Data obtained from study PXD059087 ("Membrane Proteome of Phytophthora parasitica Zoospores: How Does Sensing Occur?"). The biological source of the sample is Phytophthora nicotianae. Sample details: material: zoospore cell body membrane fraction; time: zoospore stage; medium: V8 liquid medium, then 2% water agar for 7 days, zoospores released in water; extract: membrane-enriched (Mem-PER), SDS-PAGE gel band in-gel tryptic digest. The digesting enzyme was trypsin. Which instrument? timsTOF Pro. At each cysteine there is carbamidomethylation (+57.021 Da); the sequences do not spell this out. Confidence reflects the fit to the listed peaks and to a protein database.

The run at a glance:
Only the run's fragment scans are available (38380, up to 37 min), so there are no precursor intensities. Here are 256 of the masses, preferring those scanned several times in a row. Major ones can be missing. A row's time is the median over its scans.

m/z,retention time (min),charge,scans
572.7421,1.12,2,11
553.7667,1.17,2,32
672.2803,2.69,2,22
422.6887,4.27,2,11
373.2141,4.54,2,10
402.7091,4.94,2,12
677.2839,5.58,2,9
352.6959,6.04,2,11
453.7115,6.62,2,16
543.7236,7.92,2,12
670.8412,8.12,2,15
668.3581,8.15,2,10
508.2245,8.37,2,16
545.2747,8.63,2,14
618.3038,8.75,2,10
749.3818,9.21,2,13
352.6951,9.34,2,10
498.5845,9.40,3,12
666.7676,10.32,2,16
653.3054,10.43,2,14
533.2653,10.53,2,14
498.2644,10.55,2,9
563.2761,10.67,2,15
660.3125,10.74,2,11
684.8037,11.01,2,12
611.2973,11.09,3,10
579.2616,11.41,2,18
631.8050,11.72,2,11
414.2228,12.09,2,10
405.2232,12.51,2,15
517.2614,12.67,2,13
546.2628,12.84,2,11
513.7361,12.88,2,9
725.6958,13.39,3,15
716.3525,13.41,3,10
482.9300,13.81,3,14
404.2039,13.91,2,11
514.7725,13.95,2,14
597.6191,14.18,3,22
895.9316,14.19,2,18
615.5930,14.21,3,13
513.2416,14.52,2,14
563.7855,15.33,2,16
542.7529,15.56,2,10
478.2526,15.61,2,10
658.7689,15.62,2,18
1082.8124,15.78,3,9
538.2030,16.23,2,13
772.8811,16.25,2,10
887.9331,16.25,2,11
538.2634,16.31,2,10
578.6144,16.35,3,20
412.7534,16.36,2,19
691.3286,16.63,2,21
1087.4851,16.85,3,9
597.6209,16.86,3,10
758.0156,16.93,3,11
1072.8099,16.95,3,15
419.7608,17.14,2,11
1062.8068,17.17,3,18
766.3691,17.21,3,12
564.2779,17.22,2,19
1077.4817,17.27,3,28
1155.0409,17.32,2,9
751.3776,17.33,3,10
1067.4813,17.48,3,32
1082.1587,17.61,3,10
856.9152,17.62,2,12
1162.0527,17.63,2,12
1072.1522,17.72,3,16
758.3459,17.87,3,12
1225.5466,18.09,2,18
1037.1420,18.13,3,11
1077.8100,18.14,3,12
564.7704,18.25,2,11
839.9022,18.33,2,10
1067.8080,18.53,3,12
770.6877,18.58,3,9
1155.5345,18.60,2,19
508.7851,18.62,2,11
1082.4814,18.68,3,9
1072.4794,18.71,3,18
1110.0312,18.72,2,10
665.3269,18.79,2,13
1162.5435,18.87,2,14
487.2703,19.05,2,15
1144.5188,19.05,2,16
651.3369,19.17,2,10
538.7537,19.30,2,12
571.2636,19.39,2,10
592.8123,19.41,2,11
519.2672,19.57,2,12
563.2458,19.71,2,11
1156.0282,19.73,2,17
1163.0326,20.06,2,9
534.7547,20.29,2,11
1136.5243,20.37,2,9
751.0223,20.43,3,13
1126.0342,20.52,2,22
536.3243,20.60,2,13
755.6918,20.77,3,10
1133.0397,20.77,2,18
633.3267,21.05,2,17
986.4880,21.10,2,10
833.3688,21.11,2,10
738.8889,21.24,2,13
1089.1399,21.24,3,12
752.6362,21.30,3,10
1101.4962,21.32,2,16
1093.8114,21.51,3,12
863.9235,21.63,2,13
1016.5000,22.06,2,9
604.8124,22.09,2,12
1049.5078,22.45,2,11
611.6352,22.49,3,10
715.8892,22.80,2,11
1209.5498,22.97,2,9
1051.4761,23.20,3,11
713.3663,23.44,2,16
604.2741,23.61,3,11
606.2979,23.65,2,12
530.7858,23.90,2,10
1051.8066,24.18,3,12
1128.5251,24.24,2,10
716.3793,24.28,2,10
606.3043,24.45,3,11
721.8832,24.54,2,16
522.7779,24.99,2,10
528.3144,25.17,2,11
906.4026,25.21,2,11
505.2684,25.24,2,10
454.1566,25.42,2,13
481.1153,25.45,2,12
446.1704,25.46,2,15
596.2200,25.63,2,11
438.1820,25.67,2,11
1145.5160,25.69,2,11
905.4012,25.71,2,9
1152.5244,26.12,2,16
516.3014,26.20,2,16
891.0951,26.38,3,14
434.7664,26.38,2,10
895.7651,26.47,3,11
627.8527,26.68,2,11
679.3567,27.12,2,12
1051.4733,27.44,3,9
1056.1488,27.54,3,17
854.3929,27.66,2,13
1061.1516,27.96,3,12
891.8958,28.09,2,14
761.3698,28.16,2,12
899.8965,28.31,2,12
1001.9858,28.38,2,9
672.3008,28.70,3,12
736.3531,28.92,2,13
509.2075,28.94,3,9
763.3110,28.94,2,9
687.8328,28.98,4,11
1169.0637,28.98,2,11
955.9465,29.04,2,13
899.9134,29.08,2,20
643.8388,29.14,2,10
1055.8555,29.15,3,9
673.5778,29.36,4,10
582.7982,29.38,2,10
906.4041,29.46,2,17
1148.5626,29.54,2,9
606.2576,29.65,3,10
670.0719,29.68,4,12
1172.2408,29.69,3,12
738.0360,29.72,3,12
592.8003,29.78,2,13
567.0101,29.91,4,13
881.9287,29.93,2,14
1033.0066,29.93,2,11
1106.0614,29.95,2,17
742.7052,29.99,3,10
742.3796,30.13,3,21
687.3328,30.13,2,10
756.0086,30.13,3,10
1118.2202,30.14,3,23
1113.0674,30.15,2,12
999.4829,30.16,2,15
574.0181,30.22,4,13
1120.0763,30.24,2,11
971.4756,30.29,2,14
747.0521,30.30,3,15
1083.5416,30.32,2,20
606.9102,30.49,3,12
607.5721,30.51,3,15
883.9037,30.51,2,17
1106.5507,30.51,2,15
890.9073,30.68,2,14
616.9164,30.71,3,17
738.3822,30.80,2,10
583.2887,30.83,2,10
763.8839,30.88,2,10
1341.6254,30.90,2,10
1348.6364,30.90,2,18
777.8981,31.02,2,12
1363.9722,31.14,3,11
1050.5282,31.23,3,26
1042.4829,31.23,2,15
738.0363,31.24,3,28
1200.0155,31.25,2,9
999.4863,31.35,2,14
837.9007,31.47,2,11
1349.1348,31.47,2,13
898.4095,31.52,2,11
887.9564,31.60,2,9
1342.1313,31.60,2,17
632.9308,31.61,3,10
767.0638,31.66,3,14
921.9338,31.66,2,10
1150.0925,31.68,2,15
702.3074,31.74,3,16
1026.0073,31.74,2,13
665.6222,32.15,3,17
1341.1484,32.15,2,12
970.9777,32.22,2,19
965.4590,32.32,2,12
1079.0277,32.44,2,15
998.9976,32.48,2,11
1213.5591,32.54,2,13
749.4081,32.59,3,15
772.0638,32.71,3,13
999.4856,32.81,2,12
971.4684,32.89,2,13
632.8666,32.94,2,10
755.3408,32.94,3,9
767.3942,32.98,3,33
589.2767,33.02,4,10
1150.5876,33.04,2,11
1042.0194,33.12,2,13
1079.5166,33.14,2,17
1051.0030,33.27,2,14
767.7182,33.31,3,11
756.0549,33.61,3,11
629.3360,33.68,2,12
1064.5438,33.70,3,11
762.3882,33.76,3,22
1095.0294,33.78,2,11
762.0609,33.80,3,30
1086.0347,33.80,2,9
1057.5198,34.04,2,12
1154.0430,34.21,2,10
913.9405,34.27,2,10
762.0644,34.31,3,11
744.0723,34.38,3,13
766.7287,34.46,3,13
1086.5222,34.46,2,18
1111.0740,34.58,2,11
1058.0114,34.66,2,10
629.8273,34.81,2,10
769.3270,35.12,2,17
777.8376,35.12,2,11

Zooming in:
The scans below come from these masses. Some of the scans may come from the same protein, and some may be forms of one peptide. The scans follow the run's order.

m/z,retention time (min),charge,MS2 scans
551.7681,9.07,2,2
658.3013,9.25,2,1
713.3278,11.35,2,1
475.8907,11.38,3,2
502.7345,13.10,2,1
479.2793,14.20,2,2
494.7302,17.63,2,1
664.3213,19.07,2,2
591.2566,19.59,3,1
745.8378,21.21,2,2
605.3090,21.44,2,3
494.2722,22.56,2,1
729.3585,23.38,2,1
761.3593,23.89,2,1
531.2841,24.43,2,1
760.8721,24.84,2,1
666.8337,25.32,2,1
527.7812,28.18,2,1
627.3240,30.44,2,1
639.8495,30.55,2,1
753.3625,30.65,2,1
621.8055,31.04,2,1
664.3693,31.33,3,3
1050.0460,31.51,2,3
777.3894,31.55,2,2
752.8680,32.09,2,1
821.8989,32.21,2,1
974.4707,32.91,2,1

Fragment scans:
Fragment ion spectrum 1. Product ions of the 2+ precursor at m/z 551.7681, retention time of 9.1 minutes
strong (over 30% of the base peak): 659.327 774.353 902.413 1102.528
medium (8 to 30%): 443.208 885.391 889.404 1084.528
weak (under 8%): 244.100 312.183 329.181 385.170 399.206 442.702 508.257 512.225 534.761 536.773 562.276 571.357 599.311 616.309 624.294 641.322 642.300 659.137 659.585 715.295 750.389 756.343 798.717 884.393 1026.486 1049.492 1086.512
Suggested sequence: SLQDPYSHR
Confidence: very strong
Source protein: ABC transporter domain-containing protein (L917_07224, W2LDZ2)
What each peak is: 312.18 = y2, 399.21 = y3, 562.28 = y4, 659.33 = y5, 774.35 = y6, 902.41 = y7, 508.26 = y8 2+, 329.18 = b3, 641.32 = y5-H2O, 642.30 = y5-NH3, 756.34 = y6-H2O, 884.39 = y7-H2O, 885.39 = y7-NH3, 442.70 = y7-H2O 2+, 1102.53 = precursor

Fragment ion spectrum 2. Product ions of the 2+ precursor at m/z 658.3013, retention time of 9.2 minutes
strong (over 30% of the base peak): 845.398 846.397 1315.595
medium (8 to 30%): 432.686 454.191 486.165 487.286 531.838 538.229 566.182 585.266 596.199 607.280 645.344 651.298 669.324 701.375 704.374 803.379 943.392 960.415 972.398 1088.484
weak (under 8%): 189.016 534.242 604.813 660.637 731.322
Suggested sequence: NIQDPYSHGER
Confidence: strong
Source protein: a variant or close relative of ABC transporter domain-containing protein (L917_07224, W2LDZ2)
What each peak is: 585.27 = y5, 845.40 = y7, 960.42 = y8, 1088.48 = y9, 731.32 = b6, 943.39 = y8-NH3, 454.19 = b4-NH3, 1315.60 = precursor

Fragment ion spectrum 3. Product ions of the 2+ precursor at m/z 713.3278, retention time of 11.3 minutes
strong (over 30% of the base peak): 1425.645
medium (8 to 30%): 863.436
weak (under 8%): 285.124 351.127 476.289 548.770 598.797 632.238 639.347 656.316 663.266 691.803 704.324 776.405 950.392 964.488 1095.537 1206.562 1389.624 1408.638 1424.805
Suggested sequence: GGDTMTSHYSTLR
Confidence: very strong
Source protein: ABC transporter domain-containing protein (L917_07224, W2LDZ2)
What each peak is: 476.29 = y4, 639.35 = y5, 776.41 = y6, 863.44 = y7, 964.49 = y8, 1095.54 = y9, 598.80 = y10 2+, 656.32 = y11 2+, 950.39 = b9, 632.24 = b7-H2O, 704.32 = precursor-H2O 2+, 1425.65 = precursor

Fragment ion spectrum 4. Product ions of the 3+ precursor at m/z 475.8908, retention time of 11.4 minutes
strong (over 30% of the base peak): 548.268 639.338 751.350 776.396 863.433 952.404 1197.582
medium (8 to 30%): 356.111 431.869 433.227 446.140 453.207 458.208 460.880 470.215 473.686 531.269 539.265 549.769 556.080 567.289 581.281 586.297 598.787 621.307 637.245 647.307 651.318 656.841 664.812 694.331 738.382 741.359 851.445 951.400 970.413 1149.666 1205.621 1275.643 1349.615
Same neutral mass as scan 3, at another charge and at about the same time. Recurring here: scan 3's y5, y6, y7 and y10 2+.
Suggested sequence: GGDTMTSHYSTLR
Confidence: strong
Source protein: ABC transporter domain-containing protein (L917_07224, W2LDZ2)
What each peak is: 639.34 = y5, 776.40 = y6, 863.43 = y7, 548.27 = y9 2+, 598.79 = y10 2+, 539.27 = y9-H2O 2+, 647.31 = y11-H2O 2+, 470.22 = precursor-NH3 3+

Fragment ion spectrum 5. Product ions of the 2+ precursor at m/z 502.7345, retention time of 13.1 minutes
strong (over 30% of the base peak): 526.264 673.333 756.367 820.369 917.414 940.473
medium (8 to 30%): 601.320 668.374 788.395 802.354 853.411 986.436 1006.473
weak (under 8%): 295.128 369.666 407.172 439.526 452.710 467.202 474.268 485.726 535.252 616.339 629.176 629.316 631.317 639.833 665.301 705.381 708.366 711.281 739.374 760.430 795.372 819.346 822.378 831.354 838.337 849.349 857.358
Suggested sequence: SPM(ox)FSYTR
Confidence: strong
Source protein: Carbamoyl phosphate synthase arginine-specific large chain (L914_13927, W2MWI7)
What each peak is: 526.26 = y4, 673.33 = y5, 820.37 = y6, 917.41 = y7, 756.37 = y6-CH4SO, 802.35 = y6-H2O, 711.28 = b6-H2O

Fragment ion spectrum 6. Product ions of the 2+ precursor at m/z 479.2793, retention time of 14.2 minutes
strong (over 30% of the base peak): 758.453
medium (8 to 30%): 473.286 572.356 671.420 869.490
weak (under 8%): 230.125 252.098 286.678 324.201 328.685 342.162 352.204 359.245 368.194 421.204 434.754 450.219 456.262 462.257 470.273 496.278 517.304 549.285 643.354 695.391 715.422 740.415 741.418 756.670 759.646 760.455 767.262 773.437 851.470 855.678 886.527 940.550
Suggested sequence: AQSVVNLAR
Confidence: very strong
Source protein: a variant or close relative of ABC transporter domain-containing protein (L917_07224, W2LDZ2)
What each peak is: 359.25 = y3, 473.29 = y4, 572.36 = y5, 286.68 = y5 2+, 671.42 = y6, 758.45 = y7, 886.53 = y8, 456.26 = y4-NH3, 741.42 = y7-NH3, 869.49 = y8-NH3, 434.75 = y8-H2O 2+, 368.19 = b4-H2O, 470.27 = precursor-H2O 2+

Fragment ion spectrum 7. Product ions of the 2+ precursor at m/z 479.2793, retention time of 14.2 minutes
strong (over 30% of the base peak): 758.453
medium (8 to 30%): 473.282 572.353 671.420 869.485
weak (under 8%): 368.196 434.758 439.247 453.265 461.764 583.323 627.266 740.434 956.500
The same precursor as scan 6 and at about the same time. Shared peaks include scan 6's y4, y5, y6 and y7.
Suggested sequence: AQSVVNLAR
Confidence: very strong
Source protein: a variant or close relative of ABC transporter domain-containing protein (L917_07224, W2LDZ2)
What each peak is: 473.28 = y4, 572.35 = y5, 671.42 = y6, 758.45 = y7, 740.43 = y7-H2O, 869.49 = y8-NH3, 434.76 = y8-H2O 2+, 368.20 = b4-H2O

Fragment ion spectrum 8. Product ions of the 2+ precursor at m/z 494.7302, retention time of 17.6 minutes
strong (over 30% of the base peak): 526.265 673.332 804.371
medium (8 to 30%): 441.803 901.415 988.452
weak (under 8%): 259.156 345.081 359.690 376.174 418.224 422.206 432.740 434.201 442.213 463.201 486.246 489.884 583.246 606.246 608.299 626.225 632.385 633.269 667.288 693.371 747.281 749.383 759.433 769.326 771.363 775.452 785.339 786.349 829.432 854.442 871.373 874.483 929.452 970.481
Relative to scan 5, this peptide measures about 16.01 Da lighter. The peaks in common include that scan's y4 and y5. Shifted by that mass: scan 5's y6 to 804.37, y7 to 901.42.
Suggested sequence: SPMFSYTR
Confidence: very strong
Source protein: Carbamoyl phosphate synthase arginine-specific large chain (L914_13927, W2MWI7)
What each peak is: 526.27 = y4, 673.33 = y5, 804.37 = y6, 901.42 = y7, 463.20 = b4, 422.21 = y3-NH3, 786.35 = y6-H2O, 442.21 = y7-H2O 2+, 988.45 = precursor

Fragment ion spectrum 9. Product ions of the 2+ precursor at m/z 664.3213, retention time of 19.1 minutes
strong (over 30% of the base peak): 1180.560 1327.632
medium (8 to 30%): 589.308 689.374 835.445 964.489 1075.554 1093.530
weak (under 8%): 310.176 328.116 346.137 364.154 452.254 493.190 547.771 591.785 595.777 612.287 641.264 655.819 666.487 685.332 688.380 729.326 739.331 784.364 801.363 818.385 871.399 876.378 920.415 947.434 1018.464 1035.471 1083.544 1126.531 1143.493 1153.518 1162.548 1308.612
Suggested sequence: FSEEFVHAAYK
Confidence: very strong
Source protein: Carbamoyl phosphate synthase arginine-specific large chain (L914_13927, W2MWI7)
What each peak is: 310.18 = y2, 452.25 = y4, 589.31 = y5, 688.38 = y6, 835.45 = y7, 964.49 = y8, 1093.53 = y9, 1180.56 = y10, 364.15 = b3, 493.19 = b4, 739.33 = b6, 876.38 = b7, 947.43 = b8, 1018.46 = b9, 1162.55 = y10-H2O, 346.14 = b3-H2O, 1327.63 = precursor

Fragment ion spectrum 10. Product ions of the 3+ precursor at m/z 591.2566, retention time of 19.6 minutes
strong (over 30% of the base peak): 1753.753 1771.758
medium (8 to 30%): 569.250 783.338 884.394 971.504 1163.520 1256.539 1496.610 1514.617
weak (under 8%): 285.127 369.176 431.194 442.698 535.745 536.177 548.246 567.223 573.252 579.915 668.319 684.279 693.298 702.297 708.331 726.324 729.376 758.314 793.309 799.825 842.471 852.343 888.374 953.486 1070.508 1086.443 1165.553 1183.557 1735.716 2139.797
Suggested sequence: EKEEDAWTDVHEFH
Confidence: very strong
Source protein: Carbamoyl phosphate synthase arginine-specific large chain (L914_13927, W2MWI7)
What each peak is: 569.25 = y4, 285.13 = y4 2+, 668.32 = y5, 783.34 = y6, 884.39 = y7, 442.70 = y7 2+, 535.75 = y8 2+, 1256.54 = y10, 693.30 = y11 2+, 1514.62 = y12, 548.25 = y13 3+, 702.30 = b6, 888.37 = b7, 1496.61 = y12-H2O, 369.18 = b3-H2O, 684.28 = b6-H2O, 1086.44 = b9-H2O, 1771.76 = precursor

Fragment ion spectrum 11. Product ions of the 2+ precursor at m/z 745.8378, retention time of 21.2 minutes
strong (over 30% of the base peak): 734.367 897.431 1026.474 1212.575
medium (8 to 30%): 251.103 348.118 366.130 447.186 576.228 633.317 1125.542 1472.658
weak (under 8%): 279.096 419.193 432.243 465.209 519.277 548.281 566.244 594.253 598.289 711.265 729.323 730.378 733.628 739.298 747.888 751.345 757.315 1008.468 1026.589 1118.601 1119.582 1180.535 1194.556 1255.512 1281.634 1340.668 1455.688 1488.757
Suggested sequence: DYSVEYTNSDLGK
Confidence: very strong
Source protein: a variant or close relative of ABC transporter domain-containing protein (L917_07224, W2LDZ2)
What each peak is: 432.24 = y4, 519.28 = y5, 633.32 = y6, 734.37 = y7, 897.43 = y8, 1026.47 = y9, 1125.54 = y10, 1212.58 = y11, 279.10 = b2, 366.13 = b3, 1008.47 = y9-H2O, 1194.56 = y11-H2O, 348.12 = b3-H2O, 447.19 = b4-H2O, 576.23 = b5-H2O, 739.30 = b6-H2O, 251.10 = a2

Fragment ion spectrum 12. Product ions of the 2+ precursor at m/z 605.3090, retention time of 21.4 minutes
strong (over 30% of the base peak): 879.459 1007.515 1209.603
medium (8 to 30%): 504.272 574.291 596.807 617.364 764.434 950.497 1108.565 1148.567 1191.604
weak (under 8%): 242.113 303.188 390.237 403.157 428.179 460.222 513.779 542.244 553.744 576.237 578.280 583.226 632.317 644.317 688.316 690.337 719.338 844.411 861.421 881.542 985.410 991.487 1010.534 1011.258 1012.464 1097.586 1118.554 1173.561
Suggested sequence: TTGADFINAATK
Confidence: very strong
Source protein: Carbamoyl phosphate synthase arginine-specific large chain (L914_13927, W2MWI7)
What each peak is: 390.24 = y4, 504.27 = y5, 617.36 = y6, 764.43 = y7, 879.46 = y8, 950.50 = y9, 1007.52 = y10, 1108.57 = y11, 242.11 = b3-H2O, 428.18 = b5-H2O

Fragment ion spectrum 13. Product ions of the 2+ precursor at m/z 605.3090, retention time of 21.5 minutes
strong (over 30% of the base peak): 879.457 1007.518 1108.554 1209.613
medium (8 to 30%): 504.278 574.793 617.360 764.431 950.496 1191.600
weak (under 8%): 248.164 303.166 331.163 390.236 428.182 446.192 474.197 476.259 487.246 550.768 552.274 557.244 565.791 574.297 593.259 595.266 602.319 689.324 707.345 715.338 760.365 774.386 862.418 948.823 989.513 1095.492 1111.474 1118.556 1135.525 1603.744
Same precursor as scan 12 and at about the same time. Shared peaks include scan 12's y4, y5, y6, y7, y8, y9, y10 and y11.
Suggested sequence: TTGADFINAATK
Confidence: very strong
Source protein: Carbamoyl phosphate synthase arginine-specific large chain (L914_13927, W2MWI7)
What each peak is: 248.16 = y2, 390.24 = y4, 504.28 = y5, 617.36 = y6, 764.43 = y7, 879.46 = y8, 950.50 = y9, 1007.52 = y10, 1108.55 = y11, 331.16 = b4, 446.19 = b5, 593.26 = b6, 487.25 = y5-NH3, 989.51 = y10-H2O, 428.18 = b5-H2O, 303.17 = a4, 1209.61 = precursor

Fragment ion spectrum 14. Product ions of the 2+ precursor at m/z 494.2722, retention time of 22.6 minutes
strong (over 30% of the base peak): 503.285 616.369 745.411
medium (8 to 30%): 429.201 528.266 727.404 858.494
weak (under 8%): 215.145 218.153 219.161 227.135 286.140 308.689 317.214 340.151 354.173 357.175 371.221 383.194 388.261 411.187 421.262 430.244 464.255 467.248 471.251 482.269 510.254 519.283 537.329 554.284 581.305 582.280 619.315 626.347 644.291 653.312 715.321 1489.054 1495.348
Suggested sequence: ELELDAVAK
Confidence: very strong
Source protein: Carbamoyl phosphate synthase arginine-specific large chain (L914_13927, W2MWI7)
What each peak is: 218.15 = y2, 317.21 = y3, 388.26 = y4, 503.29 = y5, 616.37 = y6, 308.69 = y6 2+, 745.41 = y7, 858.49 = y8, 727.40 = y7-H2O, 354.17 = b3-H2O, 467.25 = b4-H2O, 582.28 = b5-H2O, 653.31 = b6-H2O, 286.14 = internal DAV, 429.20 = internal ELDA

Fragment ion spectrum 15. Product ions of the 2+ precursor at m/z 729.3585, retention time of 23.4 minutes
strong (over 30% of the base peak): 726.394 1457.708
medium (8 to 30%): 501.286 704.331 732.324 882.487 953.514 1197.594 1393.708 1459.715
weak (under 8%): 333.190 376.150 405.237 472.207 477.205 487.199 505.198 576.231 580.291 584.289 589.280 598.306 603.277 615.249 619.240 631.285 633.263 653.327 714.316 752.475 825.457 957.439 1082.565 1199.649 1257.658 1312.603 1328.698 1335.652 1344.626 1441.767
Suggested sequence: LM(ox)DEAGVPQPAWK
Confidence: very strong
Source protein: Carbamoyl phosphate synthase arginine-specific large chain (L914_13927, W2MWI7)
What each peak is: 333.19 = y2, 501.29 = y4, 726.39 = y6, 825.46 = y7, 882.49 = y8, 953.51 = y9, 1082.57 = y10, 1197.59 = y11, 1344.63 = y12, 376.15 = b3, 505.20 = b4, 576.23 = b5, 633.26 = b6, 732.32 = b7, 957.44 = b9, 615.25 = b6-H2O, 714.32 = b7-H2O, 477.21 = a4, 704.33 = a7, 1457.71 = precursor, 580.29 = internal PQPAW

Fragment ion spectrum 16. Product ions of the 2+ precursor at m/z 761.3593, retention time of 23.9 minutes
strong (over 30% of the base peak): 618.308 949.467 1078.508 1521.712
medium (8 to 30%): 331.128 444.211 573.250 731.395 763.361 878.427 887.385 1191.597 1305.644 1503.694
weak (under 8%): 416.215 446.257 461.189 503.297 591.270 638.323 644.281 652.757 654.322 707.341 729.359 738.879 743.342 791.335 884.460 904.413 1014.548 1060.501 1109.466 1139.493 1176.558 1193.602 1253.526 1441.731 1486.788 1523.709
Suggested sequence: TDNLEAM(ox)LN(deam)GGLEK
Confidence: strong
Source protein: ABC transporter domain-containing protein (L917_07224, W2LDZ2)
What each peak is: 446.26 = y4, 618.31 = y6, 731.40 = y7, 878.43 = y8, 949.47 = y9, 1078.51 = y10, 1191.60 = y11, 1305.64 = y12, 331.13 = b3, 444.21 = b4, 573.25 = b5, 644.28 = b6, 791.34 = b7, 904.41 = b8, 1060.50 = y10-H2O, 887.39 = b8-NH3, 416.22 = a4, 729.36 = precursor-CH4SO 2+, 1521.71 = precursor

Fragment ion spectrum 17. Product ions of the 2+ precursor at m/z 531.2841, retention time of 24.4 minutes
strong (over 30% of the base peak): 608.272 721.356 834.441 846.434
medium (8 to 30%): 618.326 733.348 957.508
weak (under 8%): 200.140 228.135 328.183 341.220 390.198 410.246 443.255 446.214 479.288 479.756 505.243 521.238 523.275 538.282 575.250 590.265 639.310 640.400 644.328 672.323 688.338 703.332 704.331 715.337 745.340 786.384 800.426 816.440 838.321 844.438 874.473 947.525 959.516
Suggested sequence: NILLSMQDK
Confidence: very strong
Source protein: Carbamoyl phosphate synthase arginine-specific large chain (L914_13927, W2MWI7)
What each peak is: 390.20 = y3, 521.24 = y4, 608.27 = y5, 721.36 = y6, 834.44 = y7, 947.53 = y8, 228.14 = b2, 341.22 = b3, 590.27 = y5-H2O, 704.33 = y6-NH3, 200.14 = a2
Likely interfering peptide: TLLDIDNTR (2+, m/z 530.79): 618.33 = y5, 733.35 = y6, 846.43 = y7, 959.52 = y8

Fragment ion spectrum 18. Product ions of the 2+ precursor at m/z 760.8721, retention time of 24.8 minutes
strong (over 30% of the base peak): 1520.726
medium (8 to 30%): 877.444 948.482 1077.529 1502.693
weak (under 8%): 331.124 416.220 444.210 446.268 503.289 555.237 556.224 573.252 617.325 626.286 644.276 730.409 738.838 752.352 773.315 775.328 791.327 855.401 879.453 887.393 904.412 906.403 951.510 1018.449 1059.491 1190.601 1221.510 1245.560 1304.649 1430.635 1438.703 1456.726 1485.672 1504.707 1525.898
Against scan 16, the neutral mass is about 0.97 Da lighter. Shared peaks include that scan's b3, b4, b5, b6, b7, b8 and y4. Shifted by that mass: that scan's y6 to 617.33, y7 to 730.41, y8 to 877.44, y9 to 948.48, y10 to 1077.53.
Suggested sequence: TDNLEAM(ox)LNGGLEK
Confidence: very strong
Source protein: ABC transporter domain-containing protein (L917_07224, W2LDZ2)
What each peak is: 446.27 = y4, 503.29 = y5, 617.33 = y6, 730.41 = y7, 877.44 = y8, 948.48 = y9, 1077.53 = y10, 1190.60 = y11, 1304.65 = y12, 331.12 = b3, 444.21 = b4, 573.25 = b5, 644.28 = b6, 791.33 = b7, 904.41 = b8, 1018.45 = b9, 1245.56 = b12, 555.24 = b5-H2O, 556.22 = b5-NH3, 626.29 = b6-H2O, 773.32 = b7-H2O, 887.39 = b8-NH3, 752.35 = precursor-NH3 2+, 1520.73 = precursor

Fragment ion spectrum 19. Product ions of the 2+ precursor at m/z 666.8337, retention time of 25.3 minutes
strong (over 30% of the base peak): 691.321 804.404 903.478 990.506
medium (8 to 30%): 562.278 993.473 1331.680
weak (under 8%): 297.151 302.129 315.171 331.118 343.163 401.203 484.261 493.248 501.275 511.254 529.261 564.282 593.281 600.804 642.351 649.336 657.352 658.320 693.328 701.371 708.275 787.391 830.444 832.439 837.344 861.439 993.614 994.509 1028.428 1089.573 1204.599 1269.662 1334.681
Suggested sequence: GADVSVIECNLR
Confidence: very strong
Source protein: Carbamoyl phosphate synthase arginine-specific large chain (L914_13927, W2MWI7)
What each peak is: 562.28 = y4, 691.32 = y5, 804.40 = y6, 903.48 = y7, 990.51 = y8, 1089.57 = y9, 1204.60 = y10, 343.16 = b4, 529.26 = b6, 642.35 = b7, 511.25 = b6-H2O, 1028.43 = b10-NH3, 658.32 = precursor-NH3 2+, 401.20 = internal DVSV

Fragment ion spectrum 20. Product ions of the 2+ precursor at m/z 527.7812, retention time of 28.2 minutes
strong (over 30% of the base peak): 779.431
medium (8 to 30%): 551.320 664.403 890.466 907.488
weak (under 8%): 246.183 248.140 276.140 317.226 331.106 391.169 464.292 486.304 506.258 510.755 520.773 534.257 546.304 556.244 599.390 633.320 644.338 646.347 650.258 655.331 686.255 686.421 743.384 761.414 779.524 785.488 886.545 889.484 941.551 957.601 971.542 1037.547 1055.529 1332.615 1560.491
Suggested sequence: FQDLSFAVK
Confidence: very strong
Source protein: a variant or close relative of ABC transporter domain-containing protein (L917_07224, W2LDZ2)
What each peak is: 246.18 = y2, 464.29 = y4, 551.32 = y5, 664.40 = y6, 779.43 = y7, 907.49 = y8, 391.17 = b3, 761.41 = y7-H2O, 889.48 = y8-H2O, 890.47 = y8-NH3, 248.14 = a2

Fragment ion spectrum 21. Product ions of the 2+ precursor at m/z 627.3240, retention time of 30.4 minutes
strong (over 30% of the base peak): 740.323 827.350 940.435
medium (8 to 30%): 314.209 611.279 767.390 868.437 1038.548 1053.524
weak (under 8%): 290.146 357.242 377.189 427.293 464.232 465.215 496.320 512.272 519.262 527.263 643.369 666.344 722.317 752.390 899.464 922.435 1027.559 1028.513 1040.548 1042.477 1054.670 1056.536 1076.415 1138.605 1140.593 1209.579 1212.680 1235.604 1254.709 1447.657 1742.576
Suggested sequence: SLILSEFSSDR
Confidence: very strong
Source protein: a variant or close relative of ABC transporter domain-containing protein (L917_07224, W2LDZ2)
What each peak is: 290.15 = y2, 611.28 = y5, 740.32 = y6, 827.35 = y7, 940.44 = y8, 1053.52 = y9, 527.26 = y9 2+, 314.21 = b3, 427.29 = b4, 643.37 = b6, 722.32 = y6-H2O, 922.44 = y8-H2O, 496.32 = b5-H2O
Likely interfering peptide: LTGITTYLADGK (2+, m/z 626.84): 666.34 = y6, 767.39 = y7, 868.44 = y8, 1038.55 = y10

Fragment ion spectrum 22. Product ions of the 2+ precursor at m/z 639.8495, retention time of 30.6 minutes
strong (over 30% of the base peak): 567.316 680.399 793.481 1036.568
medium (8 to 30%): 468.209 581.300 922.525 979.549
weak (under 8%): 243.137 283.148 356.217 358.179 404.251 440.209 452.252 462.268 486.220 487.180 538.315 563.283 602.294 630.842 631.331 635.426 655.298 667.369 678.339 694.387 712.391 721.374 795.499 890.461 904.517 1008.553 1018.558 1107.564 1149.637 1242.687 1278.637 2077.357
Suggested sequence: EIGGEILYSGLK
Confidence: very strong
Source protein: a variant or close relative of ABC transporter domain-containing protein (L917_07224, W2LDZ2)
What each peak is: 404.25 = y4, 567.32 = y5, 680.40 = y6, 793.48 = y7, 922.53 = y8, 979.55 = y9, 1036.57 = y10, 243.14 = b2, 486.22 = b5, 712.39 = b7, 904.52 = y8-H2O, 1018.56 = y10-H2O, 468.21 = b5-H2O, 581.30 = b6-H2O, 630.84 = precursor-H2O 2+, 631.33 = precursor-NH3 2+, 356.22 = internal EIL

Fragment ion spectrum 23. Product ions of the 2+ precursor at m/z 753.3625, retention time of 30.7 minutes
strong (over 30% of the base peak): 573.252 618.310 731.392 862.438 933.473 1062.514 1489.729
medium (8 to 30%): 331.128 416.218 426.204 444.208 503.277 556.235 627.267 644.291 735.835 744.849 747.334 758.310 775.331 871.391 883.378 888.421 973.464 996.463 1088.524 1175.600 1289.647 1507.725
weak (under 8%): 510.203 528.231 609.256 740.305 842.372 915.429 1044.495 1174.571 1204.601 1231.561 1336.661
Relative to scan 16, the neutral mass is about 15.99 Da lighter. Recurring here: that scan's b3, b4, b5, b6, y6 and y7. Shifted by that mass: that scan's b7 to 775.33, b8 to 888.42, y8 to 862.44, y9 to 933.47, y10 to 1062.51.
Suggested sequence: TDNLEAMLN(deam)GGLEK
Confidence: strong
Source protein: ABC transporter domain-containing protein (L917_07224, W2LDZ2)
What each peak is: 503.28 = y5, 618.31 = y6, 731.39 = y7, 862.44 = y8, 933.47 = y9, 1062.51 = y10, 1175.60 = y11, 1289.65 = y12, 331.13 = b3, 444.21 = b4, 573.25 = b5, 644.29 = b6, 775.33 = b7, 888.42 = b8, 1044.50 = y10-H2O, 426.20 = b4-H2O, 627.27 = b6-NH3, 758.31 = b7-NH3, 871.39 = b8-NH3, 416.22 = a4, 747.33 = a7, 744.85 = precursor-NH3 2+

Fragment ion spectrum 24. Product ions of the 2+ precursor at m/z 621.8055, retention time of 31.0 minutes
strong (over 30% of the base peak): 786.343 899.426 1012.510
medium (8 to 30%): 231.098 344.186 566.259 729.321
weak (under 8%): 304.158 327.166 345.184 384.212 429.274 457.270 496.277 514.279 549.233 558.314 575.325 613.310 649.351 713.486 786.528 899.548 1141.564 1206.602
Suggested sequence: TEILGYFDER
Confidence: very strong
Source protein: a variant or close relative of ABC transporter domain-containing protein (L917_07224, W2LDZ2)
What each peak is: 304.16 = y2, 566.26 = y4, 729.32 = y5, 786.34 = y6, 899.43 = y7, 1012.51 = y8, 1141.56 = y9, 231.10 = b2, 344.19 = b3, 457.27 = b4, 549.23 = y4-NH3, 496.28 = b5-H2O, 429.27 = a4

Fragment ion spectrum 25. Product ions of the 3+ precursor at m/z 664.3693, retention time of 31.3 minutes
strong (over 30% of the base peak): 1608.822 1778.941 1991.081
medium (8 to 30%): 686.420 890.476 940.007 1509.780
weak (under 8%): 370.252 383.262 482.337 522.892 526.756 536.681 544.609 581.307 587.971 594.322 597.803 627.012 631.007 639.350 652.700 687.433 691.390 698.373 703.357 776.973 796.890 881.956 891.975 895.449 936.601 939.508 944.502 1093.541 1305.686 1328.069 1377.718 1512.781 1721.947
Suggested sequence: LVGLVDQTDNHIPTLTVR
Confidence: strong
Source protein: a variant or close relative of ABC transporter domain-containing protein (L917_07224, W2LDZ2)
What each peak is: 686.42 = y6, 1509.78 = y13, 1608.82 = y14, 1721.95 = y15, 1778.94 = y16, 939.51 = y17 2+, 383.26 = b4, 482.34 = b5, 1305.69 = b12, 1377.72 = y12-NH3, 1991.08 = precursor

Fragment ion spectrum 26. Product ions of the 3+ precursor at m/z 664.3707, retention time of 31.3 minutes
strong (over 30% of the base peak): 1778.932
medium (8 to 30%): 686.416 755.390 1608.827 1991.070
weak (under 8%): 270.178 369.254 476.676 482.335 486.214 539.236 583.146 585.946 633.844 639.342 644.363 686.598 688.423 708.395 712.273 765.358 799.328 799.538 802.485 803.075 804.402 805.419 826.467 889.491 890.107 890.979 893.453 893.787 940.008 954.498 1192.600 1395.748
The same precursor as scan 25 and at about the same time. The peaks in common include scan 25's b5, y6, y14 and y16.
Suggested sequence: LVGLVDQTDNHIPTLTVR
Confidence: strong
Source protein: a variant or close relative of ABC transporter domain-containing protein (L917_07224, W2LDZ2)
What each peak is: 686.42 = y6, 633.84 = y11 2+, 755.39 = y13 2+, 1608.83 = y14, 1778.93 = y16, 270.18 = b3, 482.34 = b5, 826.47 = b8, 1192.60 = b11, 708.40 = b7-NH3

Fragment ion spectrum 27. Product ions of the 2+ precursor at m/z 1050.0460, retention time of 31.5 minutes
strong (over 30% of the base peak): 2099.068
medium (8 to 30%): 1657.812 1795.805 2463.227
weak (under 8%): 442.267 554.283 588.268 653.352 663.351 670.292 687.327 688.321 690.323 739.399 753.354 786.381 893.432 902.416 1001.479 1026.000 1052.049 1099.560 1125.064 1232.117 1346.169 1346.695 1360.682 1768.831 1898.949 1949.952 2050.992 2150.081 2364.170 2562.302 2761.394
Suggested sequence: SLLQPEAPAATEEVPEVYR
Confidence: strong
Source protein: ABC transporter domain-containing protein (L917_07224, W2LDZ2)
What each peak is: 663.35 = y5, 1360.68 = y12, 1657.81 = y15, 893.43 = y16 2+, 1898.95 = y17, 442.27 = b4, 739.40 = b7, 1768.83 = y16-NH3, 2099.07 = precursor

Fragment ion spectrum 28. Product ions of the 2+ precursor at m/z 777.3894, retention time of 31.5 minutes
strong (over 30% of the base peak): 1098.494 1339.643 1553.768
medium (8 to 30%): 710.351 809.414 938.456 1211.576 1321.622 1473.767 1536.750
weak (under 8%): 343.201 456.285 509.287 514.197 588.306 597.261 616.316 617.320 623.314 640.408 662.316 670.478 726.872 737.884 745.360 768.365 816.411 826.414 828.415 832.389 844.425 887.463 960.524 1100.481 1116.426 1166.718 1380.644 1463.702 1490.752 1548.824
Suggested sequence: TLQLCEVSDSFVR
Confidence: very strong
Source protein: a variant or close relative of ABC transporter domain-containing protein (L917_07224, W2LDZ2)
What each peak is: 623.31 = y5, 710.35 = y6, 809.41 = y7, 938.46 = y8, 1098.49 = y9, 1211.58 = y10, 1339.64 = y11, 726.87 = y12 2+, 343.20 = b3, 456.29 = b4, 616.32 = b5, 745.36 = b6, 844.43 = b7, 1321.62 = y11-H2O, 826.41 = b7-H2O, 1553.77 = precursor

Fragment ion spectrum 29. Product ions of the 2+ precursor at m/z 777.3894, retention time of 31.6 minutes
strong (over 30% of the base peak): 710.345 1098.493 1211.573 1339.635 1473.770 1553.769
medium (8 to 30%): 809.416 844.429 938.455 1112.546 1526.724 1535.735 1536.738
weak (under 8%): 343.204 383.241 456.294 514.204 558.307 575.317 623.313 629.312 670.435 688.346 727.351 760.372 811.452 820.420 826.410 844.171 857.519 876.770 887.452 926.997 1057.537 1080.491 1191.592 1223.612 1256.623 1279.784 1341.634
Same precursor as scan 28 and at about the same time. The peaks in common include scan 28's b7, y5, y6, y7, y8, y9, y10 and y11.
Suggested sequence: TLQLCEVSDSFVR
Confidence: very strong
Source protein: a variant or close relative of ABC transporter domain-containing protein (L917_07224, W2LDZ2)
What each peak is: 623.31 = y5, 710.35 = y6, 809.42 = y7, 938.46 = y8, 1098.49 = y9, 1211.57 = y10, 1339.64 = y11, 343.20 = b3, 844.43 = b7, 1080.49 = y9-H2O, 727.35 = b6-H2O, 826.41 = b7-H2O, 1553.77 = precursor

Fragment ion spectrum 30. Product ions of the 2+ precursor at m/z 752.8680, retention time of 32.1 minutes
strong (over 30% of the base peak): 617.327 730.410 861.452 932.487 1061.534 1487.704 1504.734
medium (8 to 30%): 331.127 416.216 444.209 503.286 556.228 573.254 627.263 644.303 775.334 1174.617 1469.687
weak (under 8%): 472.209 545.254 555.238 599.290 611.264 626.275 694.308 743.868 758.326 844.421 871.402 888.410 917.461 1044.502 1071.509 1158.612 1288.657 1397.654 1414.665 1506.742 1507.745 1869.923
Relative to scan 23, this peptide measures about 0.99 Da lighter. The peaks in common include that scan's b3, b4, b5, b7, b8 and y5. Moved by the same mass: scan 23's y6 to 617.33, y7 to 730.41, y8 to 861.45, y9 to 932.49, y10 to 1061.53.
Suggested sequence: TDNLEAMLNGGLEK
Confidence: very strong
Source protein: ABC transporter domain-containing protein (L917_07224, W2LDZ2)
What each peak is: 503.29 = y5, 617.33 = y6, 730.41 = y7, 861.45 = y8, 932.49 = y9, 1061.53 = y10, 1174.62 = y11, 1288.66 = y12, 331.13 = b3, 444.21 = b4, 573.25 = b5, 775.33 = b7, 888.41 = b8, 844.42 = y8-NH3, 1044.50 = y10-NH3, 555.24 = b5-H2O, 556.23 = b5-NH3, 626.28 = b6-H2O, 627.26 = b6-NH3, 871.40 = b8-NH3, 416.22 = a4, 545.25 = a5, 743.87 = precursor-H2O 2+, 1504.73 = precursor

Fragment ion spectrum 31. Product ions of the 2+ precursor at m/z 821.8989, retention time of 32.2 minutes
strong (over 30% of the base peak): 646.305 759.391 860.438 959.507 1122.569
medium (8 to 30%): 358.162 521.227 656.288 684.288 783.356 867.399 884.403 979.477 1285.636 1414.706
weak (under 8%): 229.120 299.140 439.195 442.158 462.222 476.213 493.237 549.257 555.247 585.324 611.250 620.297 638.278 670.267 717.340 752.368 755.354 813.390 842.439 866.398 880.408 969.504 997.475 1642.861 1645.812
Suggested sequence: DLEYYVTLPSGEEK
Confidence: very strong
Source protein: a variant or close relative of ABC transporter domain-containing protein (L917_07224, W2LDZ2)
What each peak is: 462.22 = y4, 549.26 = y5, 646.31 = y6, 759.39 = y7, 860.44 = y8, 959.51 = y9, 1122.57 = y10, 1285.64 = y11, 229.12 = b2, 358.16 = b3, 521.23 = b4, 684.29 = b5, 783.36 = b6, 884.40 = b7, 842.44 = y8-H2O, 866.40 = b7-H2O, 979.48 = b8-H2O, 813.39 = precursor-NH3 2+, 555.25 = internal EYYV

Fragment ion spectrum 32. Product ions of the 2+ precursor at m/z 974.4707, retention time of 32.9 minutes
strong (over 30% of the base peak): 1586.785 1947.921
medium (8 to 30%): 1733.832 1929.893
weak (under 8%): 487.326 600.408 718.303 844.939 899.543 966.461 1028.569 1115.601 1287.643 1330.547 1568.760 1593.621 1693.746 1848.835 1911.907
Suggested sequence: VDFPSDGDSENNALNLIK
Confidence: very strong
Source protein: Carbamoyl phosphate synthase arginine-specific large chain (L914_13927, W2MWI7)
What each peak is: 487.33 = y4, 600.41 = y5, 899.54 = y8, 1028.57 = y9, 1115.60 = y10, 1287.64 = y12, 1586.79 = y15, 1733.83 = y16, 1848.84 = y17, 718.30 = b7, 1568.76 = y15-H2O, 1947.92 = precursor

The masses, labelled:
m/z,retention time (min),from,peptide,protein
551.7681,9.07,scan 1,SLQDPYSHR,ABC transporter domain-containing protein (W2LDZ2)
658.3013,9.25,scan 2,NIQDPYSHGER,a variant or close relative of ABC transporter domain-containing protein (W2LDZ2)
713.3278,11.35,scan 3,GGDTMTSHYSTLR,ABC transporter domain-containing protein (W2LDZ2)
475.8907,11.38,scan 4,GGDTMTSHYSTLR,ABC transporter domain-containing protein (W2LDZ2)
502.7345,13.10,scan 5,SPM(ox)FSYTR,Carbamoyl phosphate synthase arginine-specific large chain (W2MWI7)
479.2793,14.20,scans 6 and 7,AQSVVNLAR,a variant or close relative of ABC transporter domain-containing protein (W2LDZ2)
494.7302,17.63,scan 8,SPMFSYTR,Carbamoyl phosphate synthase arginine-specific large chain (W2MWI7)
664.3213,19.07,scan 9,FSEEFVHAAYK,Carbamoyl phosphate synthase arginine-specific large chain (W2MWI7)
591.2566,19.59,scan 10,EKEEDAWTDVHEFH,Carbamoyl phosphate synthase arginine-specific large chain (W2MWI7)
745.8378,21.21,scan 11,DYSVEYTNSDLGK,a variant or close relative of ABC transporter domain-containing protein (W2LDZ2)
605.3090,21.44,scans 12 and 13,TTGADFINAATK,Carbamoyl phosphate synthase arginine-specific large chain (W2MWI7)
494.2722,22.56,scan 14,ELELDAVAK,Carbamoyl phosphate synthase arginine-specific large chain (W2MWI7)
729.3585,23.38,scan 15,LM(ox)DEAGVPQPAWK,Carbamoyl phosphate synthase arginine-specific large chain (W2MWI7)
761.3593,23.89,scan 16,TDNLEAM(ox)LN(deam)GGLEK,ABC transporter domain-containing protein (W2LDZ2)
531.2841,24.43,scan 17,NILLSMQDK,Carbamoyl phosphate synthase arginine-specific large chain (W2MWI7)
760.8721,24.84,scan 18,TDNLEAM(ox)LNGGLEK,ABC transporter domain-containing protein (W2LDZ2)
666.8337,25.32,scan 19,GADVSVIECNLR,Carbamoyl phosphate synthase arginine-specific large chain (W2MWI7)
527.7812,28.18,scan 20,FQDLSFAVK,a variant or close relative of ABC transporter domain-containing protein (W2LDZ2)
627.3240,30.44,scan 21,SLILSEFSSDR,a variant or close relative of ABC transporter domain-containing protein (W2LDZ2)
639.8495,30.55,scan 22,EIGGEILYSGLK,a variant or close relative of ABC transporter domain-containing protein (W2LDZ2)
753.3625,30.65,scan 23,TDNLEAMLN(deam)GGLEK,ABC transporter domain-containing protein (W2LDZ2)
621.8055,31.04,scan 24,TEILGYFDER,a variant or close relative of ABC transporter domain-containing protein (W2LDZ2)
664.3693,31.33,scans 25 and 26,LVGLVDQTDNHIPTLTVR,a variant or close relative of ABC transporter domain-containing protein (W2LDZ2)
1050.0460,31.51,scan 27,SLLQPEAPAATEEVPEVYR,ABC transporter domain-containing protein (W2LDZ2)
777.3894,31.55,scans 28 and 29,TLQLCEVSDSFVR,a variant or close relative of ABC transporter domain-containing protein (W2LDZ2)
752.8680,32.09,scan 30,TDNLEAMLNGGLEK,ABC transporter domain-containing protein (W2LDZ2)
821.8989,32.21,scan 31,DLEYYVTLPSGEEK,a variant or close relative of ABC transporter domain-containing protein (W2LDZ2)
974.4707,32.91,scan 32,VDFPSDGDSENNALNLIK,Carbamoyl phosphate synthase arginine-specific large chain (W2MWI7)

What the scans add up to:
- Scans 1, 2, 3, 4, 6, 7, 11, 16, 18, 20, 21, 22, 23, 24, 25, 26, 27, 28, 29, 30 and 31: 14 peptides of ABC transporter domain-containing protein (L917_07224, W2LDZ2) or of its close relatives.
- Scans 5, 8, 9, 10, 12, 13, 14, 15, 17, 19 and 32: 9 peptides of Carbamoyl phosphate synthase arginine-specific large chain (L914_13927, W2MWI7). These scans cover residues 1096-1108, 1176-1184, 1249-1260, 1271-1282, 1311-1318, 1362-1381, 1409-1426 and 1498-1511 of its 1511 residues.